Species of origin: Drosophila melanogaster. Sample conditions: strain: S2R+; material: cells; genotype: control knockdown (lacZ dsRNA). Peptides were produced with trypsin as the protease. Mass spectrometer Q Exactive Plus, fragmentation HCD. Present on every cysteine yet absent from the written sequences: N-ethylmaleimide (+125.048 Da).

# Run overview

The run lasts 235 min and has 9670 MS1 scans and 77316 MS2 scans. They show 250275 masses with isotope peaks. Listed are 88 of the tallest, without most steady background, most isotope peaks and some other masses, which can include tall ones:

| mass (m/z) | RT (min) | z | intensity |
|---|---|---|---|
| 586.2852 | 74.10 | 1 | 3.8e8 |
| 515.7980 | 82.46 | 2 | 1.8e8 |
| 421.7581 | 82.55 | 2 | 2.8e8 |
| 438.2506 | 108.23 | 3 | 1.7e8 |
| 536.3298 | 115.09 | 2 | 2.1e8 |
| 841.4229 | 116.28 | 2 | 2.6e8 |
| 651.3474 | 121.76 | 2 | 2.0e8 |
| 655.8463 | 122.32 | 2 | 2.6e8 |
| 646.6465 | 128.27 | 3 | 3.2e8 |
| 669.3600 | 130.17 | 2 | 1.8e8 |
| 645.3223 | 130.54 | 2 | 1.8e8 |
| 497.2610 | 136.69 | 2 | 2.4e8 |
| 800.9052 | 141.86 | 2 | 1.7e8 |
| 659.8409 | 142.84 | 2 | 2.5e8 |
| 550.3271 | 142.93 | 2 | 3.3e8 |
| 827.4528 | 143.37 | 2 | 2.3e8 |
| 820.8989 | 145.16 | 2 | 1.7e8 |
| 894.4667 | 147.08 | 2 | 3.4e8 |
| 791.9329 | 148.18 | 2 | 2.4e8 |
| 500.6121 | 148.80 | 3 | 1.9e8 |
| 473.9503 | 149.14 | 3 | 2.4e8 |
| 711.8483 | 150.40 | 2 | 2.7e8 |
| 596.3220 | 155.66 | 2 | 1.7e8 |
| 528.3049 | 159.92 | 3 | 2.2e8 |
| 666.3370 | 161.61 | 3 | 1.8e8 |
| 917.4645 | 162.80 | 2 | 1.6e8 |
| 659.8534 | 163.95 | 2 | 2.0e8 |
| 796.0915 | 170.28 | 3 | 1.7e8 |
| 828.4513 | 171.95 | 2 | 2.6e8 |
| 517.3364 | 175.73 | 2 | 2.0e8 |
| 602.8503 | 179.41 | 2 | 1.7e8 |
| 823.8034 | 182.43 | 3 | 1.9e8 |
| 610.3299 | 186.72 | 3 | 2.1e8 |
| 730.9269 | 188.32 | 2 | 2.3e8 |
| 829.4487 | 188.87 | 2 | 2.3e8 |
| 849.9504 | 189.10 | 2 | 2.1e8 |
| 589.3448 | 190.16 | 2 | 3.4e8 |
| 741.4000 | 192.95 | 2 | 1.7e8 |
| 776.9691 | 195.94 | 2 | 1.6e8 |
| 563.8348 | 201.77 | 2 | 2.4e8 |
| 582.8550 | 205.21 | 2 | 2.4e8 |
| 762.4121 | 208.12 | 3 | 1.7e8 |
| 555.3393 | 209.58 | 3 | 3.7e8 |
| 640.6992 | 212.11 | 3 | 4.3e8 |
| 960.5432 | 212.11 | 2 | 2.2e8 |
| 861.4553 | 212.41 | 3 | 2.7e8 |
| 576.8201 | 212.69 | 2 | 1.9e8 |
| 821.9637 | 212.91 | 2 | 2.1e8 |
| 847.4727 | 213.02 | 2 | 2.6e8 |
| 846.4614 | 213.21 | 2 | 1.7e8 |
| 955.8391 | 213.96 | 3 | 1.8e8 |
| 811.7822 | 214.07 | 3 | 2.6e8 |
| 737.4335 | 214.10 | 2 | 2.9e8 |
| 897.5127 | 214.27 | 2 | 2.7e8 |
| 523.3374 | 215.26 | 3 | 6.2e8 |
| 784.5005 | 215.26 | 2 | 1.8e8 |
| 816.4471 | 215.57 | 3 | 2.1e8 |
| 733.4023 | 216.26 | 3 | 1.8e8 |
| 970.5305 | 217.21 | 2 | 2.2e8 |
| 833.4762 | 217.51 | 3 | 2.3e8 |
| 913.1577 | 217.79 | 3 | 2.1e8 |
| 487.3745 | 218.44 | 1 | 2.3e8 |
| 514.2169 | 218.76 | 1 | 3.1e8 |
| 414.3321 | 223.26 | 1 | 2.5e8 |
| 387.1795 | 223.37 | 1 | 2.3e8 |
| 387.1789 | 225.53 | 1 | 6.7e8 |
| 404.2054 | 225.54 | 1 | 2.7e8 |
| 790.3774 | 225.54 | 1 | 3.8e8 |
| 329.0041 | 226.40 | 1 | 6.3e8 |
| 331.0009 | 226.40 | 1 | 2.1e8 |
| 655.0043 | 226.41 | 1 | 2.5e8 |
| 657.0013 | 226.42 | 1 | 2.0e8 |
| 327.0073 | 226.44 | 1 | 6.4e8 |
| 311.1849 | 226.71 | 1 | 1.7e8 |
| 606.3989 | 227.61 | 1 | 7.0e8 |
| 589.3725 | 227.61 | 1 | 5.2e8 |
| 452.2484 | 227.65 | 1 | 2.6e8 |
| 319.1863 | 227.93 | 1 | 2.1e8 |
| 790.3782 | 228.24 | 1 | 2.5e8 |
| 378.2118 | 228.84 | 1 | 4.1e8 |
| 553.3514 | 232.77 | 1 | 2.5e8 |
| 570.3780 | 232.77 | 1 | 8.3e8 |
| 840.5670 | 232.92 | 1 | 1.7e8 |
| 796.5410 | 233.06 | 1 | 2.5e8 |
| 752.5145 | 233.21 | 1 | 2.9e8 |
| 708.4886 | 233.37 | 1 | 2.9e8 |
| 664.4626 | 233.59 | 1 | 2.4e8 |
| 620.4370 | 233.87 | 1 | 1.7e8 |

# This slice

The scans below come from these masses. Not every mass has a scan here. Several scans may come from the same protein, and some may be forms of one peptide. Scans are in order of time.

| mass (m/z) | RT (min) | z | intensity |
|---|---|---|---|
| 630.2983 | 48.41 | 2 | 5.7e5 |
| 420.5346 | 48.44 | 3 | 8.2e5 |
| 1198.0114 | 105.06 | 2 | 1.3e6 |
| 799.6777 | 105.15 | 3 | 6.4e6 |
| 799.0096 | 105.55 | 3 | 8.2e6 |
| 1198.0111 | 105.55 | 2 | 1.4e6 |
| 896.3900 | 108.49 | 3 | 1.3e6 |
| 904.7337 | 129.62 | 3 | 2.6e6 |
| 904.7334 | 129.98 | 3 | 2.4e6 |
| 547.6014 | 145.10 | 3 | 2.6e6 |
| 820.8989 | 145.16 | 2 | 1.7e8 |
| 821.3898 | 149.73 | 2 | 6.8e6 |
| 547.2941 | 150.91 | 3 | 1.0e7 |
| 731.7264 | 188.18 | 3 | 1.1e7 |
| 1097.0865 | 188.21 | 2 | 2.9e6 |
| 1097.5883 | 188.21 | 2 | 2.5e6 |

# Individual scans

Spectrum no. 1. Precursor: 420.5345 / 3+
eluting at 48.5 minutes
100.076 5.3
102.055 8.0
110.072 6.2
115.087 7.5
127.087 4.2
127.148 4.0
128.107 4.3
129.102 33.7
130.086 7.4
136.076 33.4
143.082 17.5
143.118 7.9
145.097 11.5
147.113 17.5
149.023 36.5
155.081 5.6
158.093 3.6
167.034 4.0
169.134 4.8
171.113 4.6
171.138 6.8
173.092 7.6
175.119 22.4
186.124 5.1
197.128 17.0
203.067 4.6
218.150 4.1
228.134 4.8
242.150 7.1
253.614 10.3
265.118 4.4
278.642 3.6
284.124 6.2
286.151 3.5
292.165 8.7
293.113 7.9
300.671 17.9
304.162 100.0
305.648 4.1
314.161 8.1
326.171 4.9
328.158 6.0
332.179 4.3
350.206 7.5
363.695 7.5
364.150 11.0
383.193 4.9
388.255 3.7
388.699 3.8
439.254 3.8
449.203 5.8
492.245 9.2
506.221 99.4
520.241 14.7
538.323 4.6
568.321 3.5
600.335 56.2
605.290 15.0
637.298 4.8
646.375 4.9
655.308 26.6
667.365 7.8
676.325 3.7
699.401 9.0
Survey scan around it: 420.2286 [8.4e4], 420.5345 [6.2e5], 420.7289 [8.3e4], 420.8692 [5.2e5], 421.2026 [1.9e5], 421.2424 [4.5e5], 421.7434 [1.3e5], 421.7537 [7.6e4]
Peptide matches:
#1 YKYEAVSDER (confidence 99%)
Source protein: Alanine--tRNA ligase, cytoplasmic (AlaRS, Q9VLM8)
Labelled peaks: imm. E 102.055, imm. Y 136.076, internal-AV-28 143.118, y1-17 158.093, internal-AV 171.113, y1 175.119, internal-SD 203.067, y4^2 253.614, internal-YE-28 265.118, b4-17^2 284.124, y2-18 286.151, b2 292.165, internal-YE 293.113, y2 304.162, b5^2 328.158, internal-YEA 364.150, internal-KYEA 492.245, y4 506.221, y5 605.290, b5-18 637.298, b5 655.308, y6 676.325

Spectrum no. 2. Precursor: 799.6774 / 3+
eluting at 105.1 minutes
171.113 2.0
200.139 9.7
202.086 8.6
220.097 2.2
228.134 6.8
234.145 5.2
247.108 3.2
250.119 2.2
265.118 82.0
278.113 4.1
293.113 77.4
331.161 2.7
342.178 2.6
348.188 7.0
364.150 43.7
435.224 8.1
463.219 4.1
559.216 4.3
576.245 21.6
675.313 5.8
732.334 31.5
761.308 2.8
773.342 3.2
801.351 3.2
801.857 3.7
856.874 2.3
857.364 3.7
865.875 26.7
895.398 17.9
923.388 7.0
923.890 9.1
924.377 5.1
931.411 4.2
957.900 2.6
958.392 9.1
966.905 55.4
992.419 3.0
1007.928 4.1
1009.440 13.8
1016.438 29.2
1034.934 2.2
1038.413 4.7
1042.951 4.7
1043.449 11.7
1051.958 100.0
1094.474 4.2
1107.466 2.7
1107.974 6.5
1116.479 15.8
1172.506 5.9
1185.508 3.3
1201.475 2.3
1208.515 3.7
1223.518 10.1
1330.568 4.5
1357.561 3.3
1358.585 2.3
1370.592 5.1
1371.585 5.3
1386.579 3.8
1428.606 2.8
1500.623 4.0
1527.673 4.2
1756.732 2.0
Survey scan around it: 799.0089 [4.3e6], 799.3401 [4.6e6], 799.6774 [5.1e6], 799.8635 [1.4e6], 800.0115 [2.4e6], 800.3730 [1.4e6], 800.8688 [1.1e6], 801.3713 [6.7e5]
Peptide matches:
#1 YEAVSDERDSAYNYGVCNSK selected as M+2 (confidence 99%)
Source protein: Alanine--tRNA ligase, cytoplasmic (AlaRS, Q9VLM8)
Labelled peaks: internal-AV 171.113, y2 234.145, internal-YN-28 250.119, a2 265.118, internal-YN 278.113, b2 293.113, y3-17 331.161, y3 348.188, b3 364.150, a4 435.224, b4 463.219, y4-17 559.216, y4 576.245, y5 675.313, y6 732.334, y13^2 801.351, y13^2 iso1 801.857, y14-18^2 856.874, y14-17^2 857.364, y14^2 865.875, y7 895.398, y15^2 923.388, y15^2 iso1 923.890, y16-18^2 957.900, y16-17^2 958.392, y16^2 966.905, y8-17 992.419, y17-17^2 1007.928, y8 1009.440, y17^2 1016.438, y18-18^2 1042.951, y18-17^2 1043.449, y18^2 1051.958, y19-18^2 1107.466, y19-17^2 1107.974, y19^2 1116.479, y9 1172.506, b11 1223.518, y11 1330.568, a12 1358.585, b12 1386.579, b13 1500.623

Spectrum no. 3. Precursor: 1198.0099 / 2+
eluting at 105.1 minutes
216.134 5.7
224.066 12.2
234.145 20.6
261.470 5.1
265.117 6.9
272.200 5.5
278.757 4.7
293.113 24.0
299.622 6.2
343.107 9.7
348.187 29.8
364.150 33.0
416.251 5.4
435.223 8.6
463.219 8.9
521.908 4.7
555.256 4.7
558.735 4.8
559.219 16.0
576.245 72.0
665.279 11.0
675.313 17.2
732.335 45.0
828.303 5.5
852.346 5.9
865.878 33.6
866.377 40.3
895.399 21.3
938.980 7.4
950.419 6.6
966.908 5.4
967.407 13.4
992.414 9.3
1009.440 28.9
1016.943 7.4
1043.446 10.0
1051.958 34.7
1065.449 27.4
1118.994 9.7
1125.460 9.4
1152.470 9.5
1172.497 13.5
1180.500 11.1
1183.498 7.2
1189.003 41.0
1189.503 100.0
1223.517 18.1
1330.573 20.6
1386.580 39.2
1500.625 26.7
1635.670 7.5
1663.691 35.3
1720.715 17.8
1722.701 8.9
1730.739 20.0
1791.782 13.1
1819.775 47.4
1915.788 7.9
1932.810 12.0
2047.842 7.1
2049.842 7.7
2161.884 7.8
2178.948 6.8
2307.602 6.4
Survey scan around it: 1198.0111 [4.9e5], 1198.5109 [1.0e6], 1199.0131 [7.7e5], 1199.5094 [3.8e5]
Peptide matches:
#1 YEAVSDERDSAYNYGVCNSK (confidence 99%)
Source protein: Alanine--tRNA ligase, cytoplasmic (AlaRS, Q9VLM8)
Labelled peaks: y2-18 216.134, y2 234.145, a2 265.117, b2 293.113, internal-CN 343.107, y3 348.187, b3 364.150, a4 435.223, b4 463.219, y4-17 559.219, y4 576.245, b6 665.279, y5 675.313, y6 732.335, b15-17^2 852.346, y14^2 865.878, y14^2 iso1 866.377, y7 895.399, b8 950.419, y16^2 966.908, y8-17 992.414, y8 1009.440, y18-17^2 1043.446, y18^2 1051.958, b9 1065.449, b10 1152.470, y9 1172.497, p-18^2 1189.003, p-17^2 1189.503, b11 1223.517, y11 1330.573, b12 1386.580, b13 1500.625, b14 1663.691, b15 1720.715, y14 1730.739, a16 1791.782, b16 1819.775, y16-17 1915.788, y16 1932.810, b17 2047.842, b18 2161.884

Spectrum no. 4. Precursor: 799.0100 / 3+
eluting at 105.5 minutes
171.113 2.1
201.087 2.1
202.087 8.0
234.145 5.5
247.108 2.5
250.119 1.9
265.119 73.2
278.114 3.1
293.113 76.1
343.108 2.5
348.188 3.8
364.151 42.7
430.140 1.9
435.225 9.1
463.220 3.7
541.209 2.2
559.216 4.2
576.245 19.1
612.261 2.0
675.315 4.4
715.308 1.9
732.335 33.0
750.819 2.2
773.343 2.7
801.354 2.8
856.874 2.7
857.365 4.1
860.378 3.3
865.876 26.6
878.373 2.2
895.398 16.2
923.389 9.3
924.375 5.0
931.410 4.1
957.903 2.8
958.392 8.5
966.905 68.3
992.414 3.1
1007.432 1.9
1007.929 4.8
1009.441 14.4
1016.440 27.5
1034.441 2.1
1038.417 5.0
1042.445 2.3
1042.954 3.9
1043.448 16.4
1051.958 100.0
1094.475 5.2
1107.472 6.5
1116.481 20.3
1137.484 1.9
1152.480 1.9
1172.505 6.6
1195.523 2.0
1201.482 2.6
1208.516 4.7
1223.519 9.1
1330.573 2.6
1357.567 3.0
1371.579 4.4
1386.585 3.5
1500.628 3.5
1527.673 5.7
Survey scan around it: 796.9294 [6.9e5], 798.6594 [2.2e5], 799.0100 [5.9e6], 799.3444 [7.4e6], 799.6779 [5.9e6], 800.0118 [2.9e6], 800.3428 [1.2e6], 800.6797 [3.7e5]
Same neutral mass as scan 3, at another charge and at about the same time. Shared peaks include scan 3's y6, y7, y8, y9, y11, y14^2, y16^2 and y18^2.
Peptide matches:
#1 YEAVSDERDSAYNYGVCNSK (confidence 99%)
Source protein: Alanine--tRNA ligase, cytoplasmic (AlaRS, Q9VLM8)
Labelled peaks: internal-AV 171.113, internal-EA 201.087, y2 234.145, internal-YN-28 250.119, a2 265.119, internal-YN 278.114, b2 293.113, internal-CN 343.108, y3 348.188, b3 364.151, internal-CNS 430.140, a4 435.225, b4 463.220, y4-17 559.216, y4 576.245, b11^2 612.261, y5 675.315, y6-17 715.308, y6 732.335, b13^2 750.819, y13^2 801.354, y14-18^2 856.874, y14-17^2 857.365, y14^2 865.876, y7-17 878.373, y7 895.398, y15^2 923.389, y16-18^2 957.903, y16-17^2 958.392, y16^2 966.905, y8-17 992.414, y17-18^2 1007.432, y17-17^2 1007.929, y8 1009.441, y17^2 1016.440, y18-18^2 1042.954, y18-17^2 1043.448, y18^2 1051.958, y19-18^2 1107.472, y19^2 1116.481, b10 1152.480, y9 1172.505, a11 1195.523, b11 1223.519, y11 1330.573, b12 1386.585, b13 1500.628

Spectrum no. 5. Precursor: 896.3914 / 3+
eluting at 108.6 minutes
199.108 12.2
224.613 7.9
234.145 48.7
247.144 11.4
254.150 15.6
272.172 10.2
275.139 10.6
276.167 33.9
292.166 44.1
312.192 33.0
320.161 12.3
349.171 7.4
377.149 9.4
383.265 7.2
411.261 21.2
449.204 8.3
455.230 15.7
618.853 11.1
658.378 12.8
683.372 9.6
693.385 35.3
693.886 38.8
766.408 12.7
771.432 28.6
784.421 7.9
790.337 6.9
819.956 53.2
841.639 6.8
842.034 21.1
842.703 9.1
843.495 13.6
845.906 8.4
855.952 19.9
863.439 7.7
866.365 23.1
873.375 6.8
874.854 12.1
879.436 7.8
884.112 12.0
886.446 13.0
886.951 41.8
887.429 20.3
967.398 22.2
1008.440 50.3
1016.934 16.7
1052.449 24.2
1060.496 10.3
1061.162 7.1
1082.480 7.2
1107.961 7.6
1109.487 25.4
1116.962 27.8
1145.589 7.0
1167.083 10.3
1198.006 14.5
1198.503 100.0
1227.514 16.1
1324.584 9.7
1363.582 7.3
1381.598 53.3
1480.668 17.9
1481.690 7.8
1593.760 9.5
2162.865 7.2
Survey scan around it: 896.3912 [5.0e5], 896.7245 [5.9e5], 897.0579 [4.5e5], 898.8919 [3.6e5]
Peptide matches:
#1 YKYEAVSDERDSAYNYGVCN(+0.98)SK (confidence 90%)
Source protein: Alanine--tRNA ligase, cytoplasmic (AlaRS, Q9VLM8)
Labelled peaks: y2 234.145, b2-17 275.139, b2 292.166, internal-YGV 320.161, y3 349.171, b3 455.230, y21^3 842.034, y14^2 866.365, y16^2 967.398, y17^2 1016.934, y18^2 1052.449, y19-18^2 1107.961, y19^2 1116.962, y20^2 1198.503, b20^2 1227.514

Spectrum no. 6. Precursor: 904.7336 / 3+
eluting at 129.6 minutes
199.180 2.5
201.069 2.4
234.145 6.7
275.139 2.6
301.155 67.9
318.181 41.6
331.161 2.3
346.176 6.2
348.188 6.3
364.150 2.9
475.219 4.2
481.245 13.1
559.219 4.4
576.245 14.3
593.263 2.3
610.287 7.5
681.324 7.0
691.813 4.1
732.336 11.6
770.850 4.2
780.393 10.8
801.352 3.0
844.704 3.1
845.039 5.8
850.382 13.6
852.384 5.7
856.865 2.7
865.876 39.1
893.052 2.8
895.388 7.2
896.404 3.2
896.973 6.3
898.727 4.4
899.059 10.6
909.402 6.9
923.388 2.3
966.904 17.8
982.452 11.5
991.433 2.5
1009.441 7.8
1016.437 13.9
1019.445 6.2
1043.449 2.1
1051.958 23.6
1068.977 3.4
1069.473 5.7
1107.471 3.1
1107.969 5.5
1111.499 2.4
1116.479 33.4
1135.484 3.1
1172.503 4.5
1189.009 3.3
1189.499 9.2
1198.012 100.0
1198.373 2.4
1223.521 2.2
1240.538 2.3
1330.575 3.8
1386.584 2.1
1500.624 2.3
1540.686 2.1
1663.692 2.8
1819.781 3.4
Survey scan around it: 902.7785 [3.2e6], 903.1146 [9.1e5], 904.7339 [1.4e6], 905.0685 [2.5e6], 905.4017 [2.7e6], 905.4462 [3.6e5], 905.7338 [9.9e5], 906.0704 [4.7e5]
Against scan 4, the neutral mass is about 317.17 Da heavier. Shared peaks include that scan's y11, y13^2, y14^2, y15^2, y16^2, y17^2, y18^2 and y19^2. Shifted by that mass, divided by the ion's charge: scan 4's b2 to 610.287 (b4 here), b3 to 681.324 (b5 here), b4 to 780.393 (b6 here), b11 to 1540.686 (b13 here), b11^2 to 770.850 (b13^2 here).
Peptide matches:
#1 (+26.02)-YKYEAVSDERDSAYNYGVCNSK (confidence 80%)
Source protein: Alanine--tRNA ligase, cytoplasmic (AlaRS, Q9VLM8), if the peptide is right
Labelled peaks: y2 234.145, b2-17 301.155, b2 318.181, y3-17 331.161, y3 348.188, internal-YEA 364.150, b3 481.245, y4-17 559.219, y4 576.245, b4-17 593.263, b4 610.287, b5 681.324, b11^2 691.813, y6 732.336, b13^2 770.850, b6 780.393, y13^2 801.352, b14^2 852.384, y14-18^2 856.865, y14^2 865.876, p-18^3 898.727, p-17^3 899.059, b15^2 909.402, y15^2 923.388, y16^2 966.904, b8 982.452, y8-18 991.433, y8 1009.441, y17^2 1016.437, b17^2 1019.445, y18-17^2 1043.449, y18^2 1051.958, b18^2 1068.977, b18^2 iso1 1069.473, y19-18^2 1107.471, y19-17^2 1107.969, b9 1111.499, y19^2 1116.479, y9 1172.503, y20-18^2 1189.009, y20-17^2 1189.499, y20^2 1198.012, y11 1330.575, b13 1540.686

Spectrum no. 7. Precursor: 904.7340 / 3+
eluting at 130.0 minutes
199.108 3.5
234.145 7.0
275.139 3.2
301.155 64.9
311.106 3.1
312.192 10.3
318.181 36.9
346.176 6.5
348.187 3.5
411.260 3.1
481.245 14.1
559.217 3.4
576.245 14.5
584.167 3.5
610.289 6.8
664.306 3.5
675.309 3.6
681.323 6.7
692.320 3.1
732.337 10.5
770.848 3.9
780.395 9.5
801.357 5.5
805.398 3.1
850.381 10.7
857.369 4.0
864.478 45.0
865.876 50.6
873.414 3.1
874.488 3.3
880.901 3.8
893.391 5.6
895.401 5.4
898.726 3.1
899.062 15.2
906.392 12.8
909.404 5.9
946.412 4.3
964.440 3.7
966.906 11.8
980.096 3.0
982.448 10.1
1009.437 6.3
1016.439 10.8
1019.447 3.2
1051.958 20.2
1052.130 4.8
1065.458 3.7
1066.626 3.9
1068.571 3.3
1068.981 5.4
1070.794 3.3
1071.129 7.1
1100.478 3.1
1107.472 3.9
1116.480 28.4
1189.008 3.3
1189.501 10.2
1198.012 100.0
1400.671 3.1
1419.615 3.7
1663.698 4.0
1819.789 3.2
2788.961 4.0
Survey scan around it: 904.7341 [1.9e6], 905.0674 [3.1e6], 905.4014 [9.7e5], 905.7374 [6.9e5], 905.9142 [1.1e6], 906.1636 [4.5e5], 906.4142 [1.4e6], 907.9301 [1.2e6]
Against scan 4, this peptide measures about 317.17 Da heavier. Recurring here: that scan's y7, y8, y13^2, y14^2, y16^2, y17^2, y18^2 and y19^2. Moved by the same mass, divided by the ion's charge: that scan's b2 to 610.289 (b4 here), b3 to 681.323 (b5 here), b4 to 780.395 (b6 here), b11^2 to 770.848 (b13^2 here), b13^2 to 909.404 (b15^2 here).
Peptide matches:
#1 (+26.02)-YKYEAVSDERDSAYNYGVCNSK (confidence 80%)
Source protein: Alanine--tRNA ligase, cytoplasmic (AlaRS, Q9VLM8), if the peptide is right
Labelled peaks: y2 234.145, b2-17 301.155, b2 318.181, y3 348.187, b3 481.245, y4-17 559.217, y4 576.245, b4 610.289, y5 675.309, b5 681.323, y6 732.337, b13^2 770.848, b6 780.395, y13^2 801.357, y14-17^2 857.369, y14^2 865.876, y7 895.401, p-18^3 898.726, p-17^3 899.062, b15^2 909.404, b8-18 964.440, y16^2 966.906, b8 982.448, y8 1009.437, y17^2 1016.439, b17^2 1019.447, y18^2 1051.958, b18^2 1068.981, y19-18^2 1107.472, y19^2 1116.480, y20-18^2 1189.008, y20-17^2 1189.501, y20^2 1198.012

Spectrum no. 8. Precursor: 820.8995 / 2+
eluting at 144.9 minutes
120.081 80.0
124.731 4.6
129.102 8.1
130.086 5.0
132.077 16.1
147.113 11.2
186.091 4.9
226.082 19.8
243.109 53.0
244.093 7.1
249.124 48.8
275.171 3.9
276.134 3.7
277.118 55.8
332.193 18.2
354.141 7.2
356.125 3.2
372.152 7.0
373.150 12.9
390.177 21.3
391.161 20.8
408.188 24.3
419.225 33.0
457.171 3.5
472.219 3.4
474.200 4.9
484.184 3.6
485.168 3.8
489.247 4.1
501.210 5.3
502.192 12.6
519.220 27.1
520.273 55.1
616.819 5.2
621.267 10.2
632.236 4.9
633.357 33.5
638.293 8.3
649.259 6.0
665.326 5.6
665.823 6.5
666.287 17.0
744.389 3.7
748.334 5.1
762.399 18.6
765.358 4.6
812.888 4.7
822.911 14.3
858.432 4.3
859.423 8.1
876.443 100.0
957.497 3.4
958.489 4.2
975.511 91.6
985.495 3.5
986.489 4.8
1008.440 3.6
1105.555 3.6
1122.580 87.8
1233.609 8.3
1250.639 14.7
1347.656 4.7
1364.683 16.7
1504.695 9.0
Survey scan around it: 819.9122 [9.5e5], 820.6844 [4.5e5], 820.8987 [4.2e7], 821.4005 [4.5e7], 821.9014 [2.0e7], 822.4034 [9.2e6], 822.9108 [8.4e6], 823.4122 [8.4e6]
Peptide matches:
#1 FENQFVNEITSGQK (confidence 99%)
Source protein: Alanine--tRNA ligase, cytoplasmic (AlaRS, Q9VLM8)
Labelled peaks: imm. F 120.081, y1-18 129.102, y1-17 130.086, y1 147.113, internal-EN-18 226.082, internal-NQ 243.109, internal-EN 244.093, a2 249.124, y2 275.171, internal-QF 276.134, b2 277.118, y3 332.193, internal-ENQ-18 354.141, internal-ENQ 372.152, b3-18 373.150, internal-NQF 390.177, b3 391.161, y4 419.225, internal-NQFV 489.247, b4-18 501.210, b4-17 502.192, b4 519.220, y5 520.273, y11-18^2 616.819, y6 633.357, a5 638.293, b5-17 649.259, b5 666.287, y7-18 744.389, b6-17 748.334, y7 762.399, b6 765.358, y8-18 858.432, y8-17 859.423, y8 876.443, y9-18 957.497, y9-17 958.489, y9 975.511, b8 1008.440, y10-17 1105.555, y10 1122.580, y11-17 1233.609, y11 1250.639, y12-17 1347.656, y12 1364.683

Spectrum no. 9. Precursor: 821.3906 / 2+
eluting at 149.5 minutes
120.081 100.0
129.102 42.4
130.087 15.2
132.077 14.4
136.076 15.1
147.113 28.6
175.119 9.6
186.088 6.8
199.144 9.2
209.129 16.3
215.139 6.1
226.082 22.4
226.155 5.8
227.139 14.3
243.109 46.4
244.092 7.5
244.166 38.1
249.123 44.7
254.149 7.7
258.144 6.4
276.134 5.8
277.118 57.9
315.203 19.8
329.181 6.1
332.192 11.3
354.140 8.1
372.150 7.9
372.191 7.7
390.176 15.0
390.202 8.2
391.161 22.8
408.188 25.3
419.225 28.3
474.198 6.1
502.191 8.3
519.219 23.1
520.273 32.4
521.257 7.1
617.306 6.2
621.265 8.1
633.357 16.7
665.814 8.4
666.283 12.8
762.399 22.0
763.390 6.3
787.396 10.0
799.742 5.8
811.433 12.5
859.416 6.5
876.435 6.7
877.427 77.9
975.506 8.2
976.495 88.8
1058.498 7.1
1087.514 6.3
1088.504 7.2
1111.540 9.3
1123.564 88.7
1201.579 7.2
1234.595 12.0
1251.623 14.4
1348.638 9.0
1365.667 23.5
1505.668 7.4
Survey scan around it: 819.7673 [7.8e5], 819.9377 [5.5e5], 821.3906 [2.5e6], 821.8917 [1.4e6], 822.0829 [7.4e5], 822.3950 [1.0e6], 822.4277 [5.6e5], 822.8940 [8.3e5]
Compared with scan 8, this peptide measures about 0.98 Da heavier. Recurring here: scan 8's b4, b5, y1, y3, y4, y5, y6 and y7. Shifted by that mass: that scan's y8 to 877.427, y9 to 976.495, y10 to 1123.564, y11 to 1251.623, y12 to 1365.667.
Peptide matches:
#1 FENQFVN(+0.98)EITSGQK (confidence 99%)
Source protein: Alanine--tRNA ligase, cytoplasmic (AlaRS, Q9VLM8)
Labelled peaks: imm. F 120.081, y1-18 129.102, y1-17 130.087, y1 147.113, internal-GQ 186.088, internal-IT 215.139, internal-EN-18 226.082, internal-NQ 243.109, internal-EN 244.092, a2 249.123, y2-17 258.144, internal-QF 276.134, b2 277.118, y3 332.192, internal-ENQ-18 354.140, internal-ENQ 372.150, internal-NQF 390.176, b3 391.161, y4 419.225, b4-17 502.191, b4 519.219, y5 520.273, y11-18^2 617.306, y6 633.357, b5 666.283, y7 762.399, y8-18 859.416, y8 877.427, y9 976.495, y10 1123.564, y11-17 1234.595, y11 1251.623, y12-17 1348.638, y12 1365.667

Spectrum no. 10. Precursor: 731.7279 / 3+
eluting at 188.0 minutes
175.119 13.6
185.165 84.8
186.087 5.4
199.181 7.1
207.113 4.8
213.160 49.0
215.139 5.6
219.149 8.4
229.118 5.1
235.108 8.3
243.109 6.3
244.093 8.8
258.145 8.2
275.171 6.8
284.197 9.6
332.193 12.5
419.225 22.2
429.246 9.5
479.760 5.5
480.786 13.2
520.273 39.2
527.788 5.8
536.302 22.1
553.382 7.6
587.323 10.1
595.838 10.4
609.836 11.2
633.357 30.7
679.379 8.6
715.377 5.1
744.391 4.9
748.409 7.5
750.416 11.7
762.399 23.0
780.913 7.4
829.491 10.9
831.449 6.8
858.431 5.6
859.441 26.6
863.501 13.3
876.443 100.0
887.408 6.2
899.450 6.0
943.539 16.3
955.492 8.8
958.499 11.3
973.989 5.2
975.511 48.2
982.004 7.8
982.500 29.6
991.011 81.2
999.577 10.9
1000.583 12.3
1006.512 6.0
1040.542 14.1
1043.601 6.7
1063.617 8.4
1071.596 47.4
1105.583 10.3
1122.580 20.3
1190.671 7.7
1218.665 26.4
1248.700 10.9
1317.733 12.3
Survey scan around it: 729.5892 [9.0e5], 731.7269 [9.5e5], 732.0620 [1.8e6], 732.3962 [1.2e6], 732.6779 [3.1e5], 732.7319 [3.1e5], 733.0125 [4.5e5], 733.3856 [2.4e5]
Relative to scan 8, the neutral mass is about 552.38 Da heavier. Recurring here: scan 8's y3, y4, y5, y6, y7, y8, y9 and y10. Shifted by that mass: scan 8's b2 to 829.491 (b7 here), b3 to 943.539 (b8 here), b4 to 1071.596 (b9 here), b5 to 1218.665 (b10 here), b6 to 1317.733 (b11 here).
Peptide matches:
#1 IVALRFENQFVNEITSGQK (confidence 99%)
Source protein: Alanine--tRNA ligase, cytoplasmic (AlaRS, Q9VLM8)
Labelled peaks: a2 185.165, internal-GQ 186.087, b2 213.160, internal-IT 215.139, internal-NQ 243.109, internal-EN 244.093, y2-17 258.145, y2 275.171, b3 284.197, y3 332.193, y4 419.225, y5 520.273, b9-17^2 527.788, b9^2 536.302, b5 553.382, b10^2 609.836, y6 633.357, y7-18 744.391, y7 762.399, b13^2 780.913, b7 829.491, y8-18 858.431, y8 876.443, b8 943.539, y16^2 955.492, y9 975.511, y17-18^2 982.004, y17-17^2 982.500, y17^2 991.011, y18^2 1040.542, a9 1043.601, b9 1071.596, y10 1122.580, a10 1190.671, b10 1218.665, b11 1317.733
Looks chimeric with: LVGQSIIAYLQQK/2 at m/z 730.93, with y5 679.379, y6 750.416, y7 863.501, y9 1063.617, y11 1248.700

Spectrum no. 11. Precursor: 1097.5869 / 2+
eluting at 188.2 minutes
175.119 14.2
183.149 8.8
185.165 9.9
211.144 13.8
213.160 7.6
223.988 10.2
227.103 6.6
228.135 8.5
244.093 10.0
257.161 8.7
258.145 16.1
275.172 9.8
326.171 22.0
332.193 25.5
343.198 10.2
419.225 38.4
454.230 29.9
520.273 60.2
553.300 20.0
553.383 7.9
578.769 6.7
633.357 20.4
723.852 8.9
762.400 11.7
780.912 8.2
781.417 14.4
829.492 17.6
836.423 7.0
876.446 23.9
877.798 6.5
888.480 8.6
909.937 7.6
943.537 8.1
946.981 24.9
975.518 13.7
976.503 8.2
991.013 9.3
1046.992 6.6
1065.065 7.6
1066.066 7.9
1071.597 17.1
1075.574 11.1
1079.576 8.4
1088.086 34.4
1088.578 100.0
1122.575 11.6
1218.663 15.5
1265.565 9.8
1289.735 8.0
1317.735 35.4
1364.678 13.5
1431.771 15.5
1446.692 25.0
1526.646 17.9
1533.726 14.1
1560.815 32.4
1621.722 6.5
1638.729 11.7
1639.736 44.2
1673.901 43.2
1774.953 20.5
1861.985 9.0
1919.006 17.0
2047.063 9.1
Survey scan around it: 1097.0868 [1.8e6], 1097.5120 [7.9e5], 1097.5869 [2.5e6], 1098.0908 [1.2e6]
Peptide matches:
#1 IVALRFENQFVNEITSGQK selected as M+1 (confidence 99%)
Source protein: Alanine--tRNA ligase, cytoplasmic (AlaRS, Q9VLM8)
Labelled peaks: a2 185.165, b2 213.160, internal-EN 244.093, y2-18 257.161, y2-17 258.145, y2 275.172, y3 332.193, y4 419.225, y5 520.273, b5 553.383, y6 633.357, y7 762.400, b13^2 780.912, b13^2 iso1 781.417, b7 829.492, y8 876.446, b8 943.537, y16-17^2 946.981, y9 975.518, y17^2 991.013, b9 1071.597, p-18^2 1088.086, p-17^2 1088.578, y10 1122.575, b10 1218.663, a11 1289.735, b11 1317.735, y12 1364.678, b12 1431.771, b13 1560.815, b14 1673.901, b15 1774.953, b16 1861.985, b17 1919.006, b18 2047.063

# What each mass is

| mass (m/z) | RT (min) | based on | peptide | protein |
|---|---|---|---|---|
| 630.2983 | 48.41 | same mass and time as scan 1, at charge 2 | YKYEAVSDER | AlaRS |
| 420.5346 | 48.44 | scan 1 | YKYEAVSDER | AlaRS |
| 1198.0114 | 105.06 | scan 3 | YEAVSDERDSAYNYGVCNSK | AlaRS |
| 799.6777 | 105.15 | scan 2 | YEAVSDERDSAYNYGVCNSK selected as M+2 | AlaRS |
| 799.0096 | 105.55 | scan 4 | YEAVSDERDSAYNYGVCNSK | AlaRS |
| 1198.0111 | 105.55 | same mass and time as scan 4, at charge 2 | YEAVSDERDSAYNYGVCNSK | AlaRS |
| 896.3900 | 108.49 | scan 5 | YKYEAVSDERDSAYNYGVCN(+0.98)SK | AlaRS |
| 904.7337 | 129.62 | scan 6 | (+26.02)-YKYEAVSDERDSAYNYGVCNSK (uncertain) | AlaRS, if the peptide is right |
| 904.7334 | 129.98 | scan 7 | (+26.02)-YKYEAVSDERDSAYNYGVCNSK (uncertain) | AlaRS, if the peptide is right |
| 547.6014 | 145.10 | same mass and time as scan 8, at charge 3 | FENQFVNEITSGQK | AlaRS |
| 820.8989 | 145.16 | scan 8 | FENQFVNEITSGQK | AlaRS |
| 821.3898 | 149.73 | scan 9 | FENQFVN(+0.98)EITSGQK | AlaRS |
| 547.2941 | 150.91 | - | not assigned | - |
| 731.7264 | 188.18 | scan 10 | IVALRFENQFVNEITSGQK | AlaRS |
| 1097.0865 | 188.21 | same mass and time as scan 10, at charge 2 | IVALRFENQFVNEITSGQK | AlaRS |
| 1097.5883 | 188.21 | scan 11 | IVALRFENQFVNEITSGQK selected as M+1 | AlaRS |

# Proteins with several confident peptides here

- Scans 1, 2, 3, 4, 5, 8, 9, 10 and 11: 5 peptides of Alanine--tRNA ligase, cytoplasmic (AlaRS, Q9VLM8). These scans cover residues 486-526 of its 966 residues. Scans 6 and 7 may belong here too.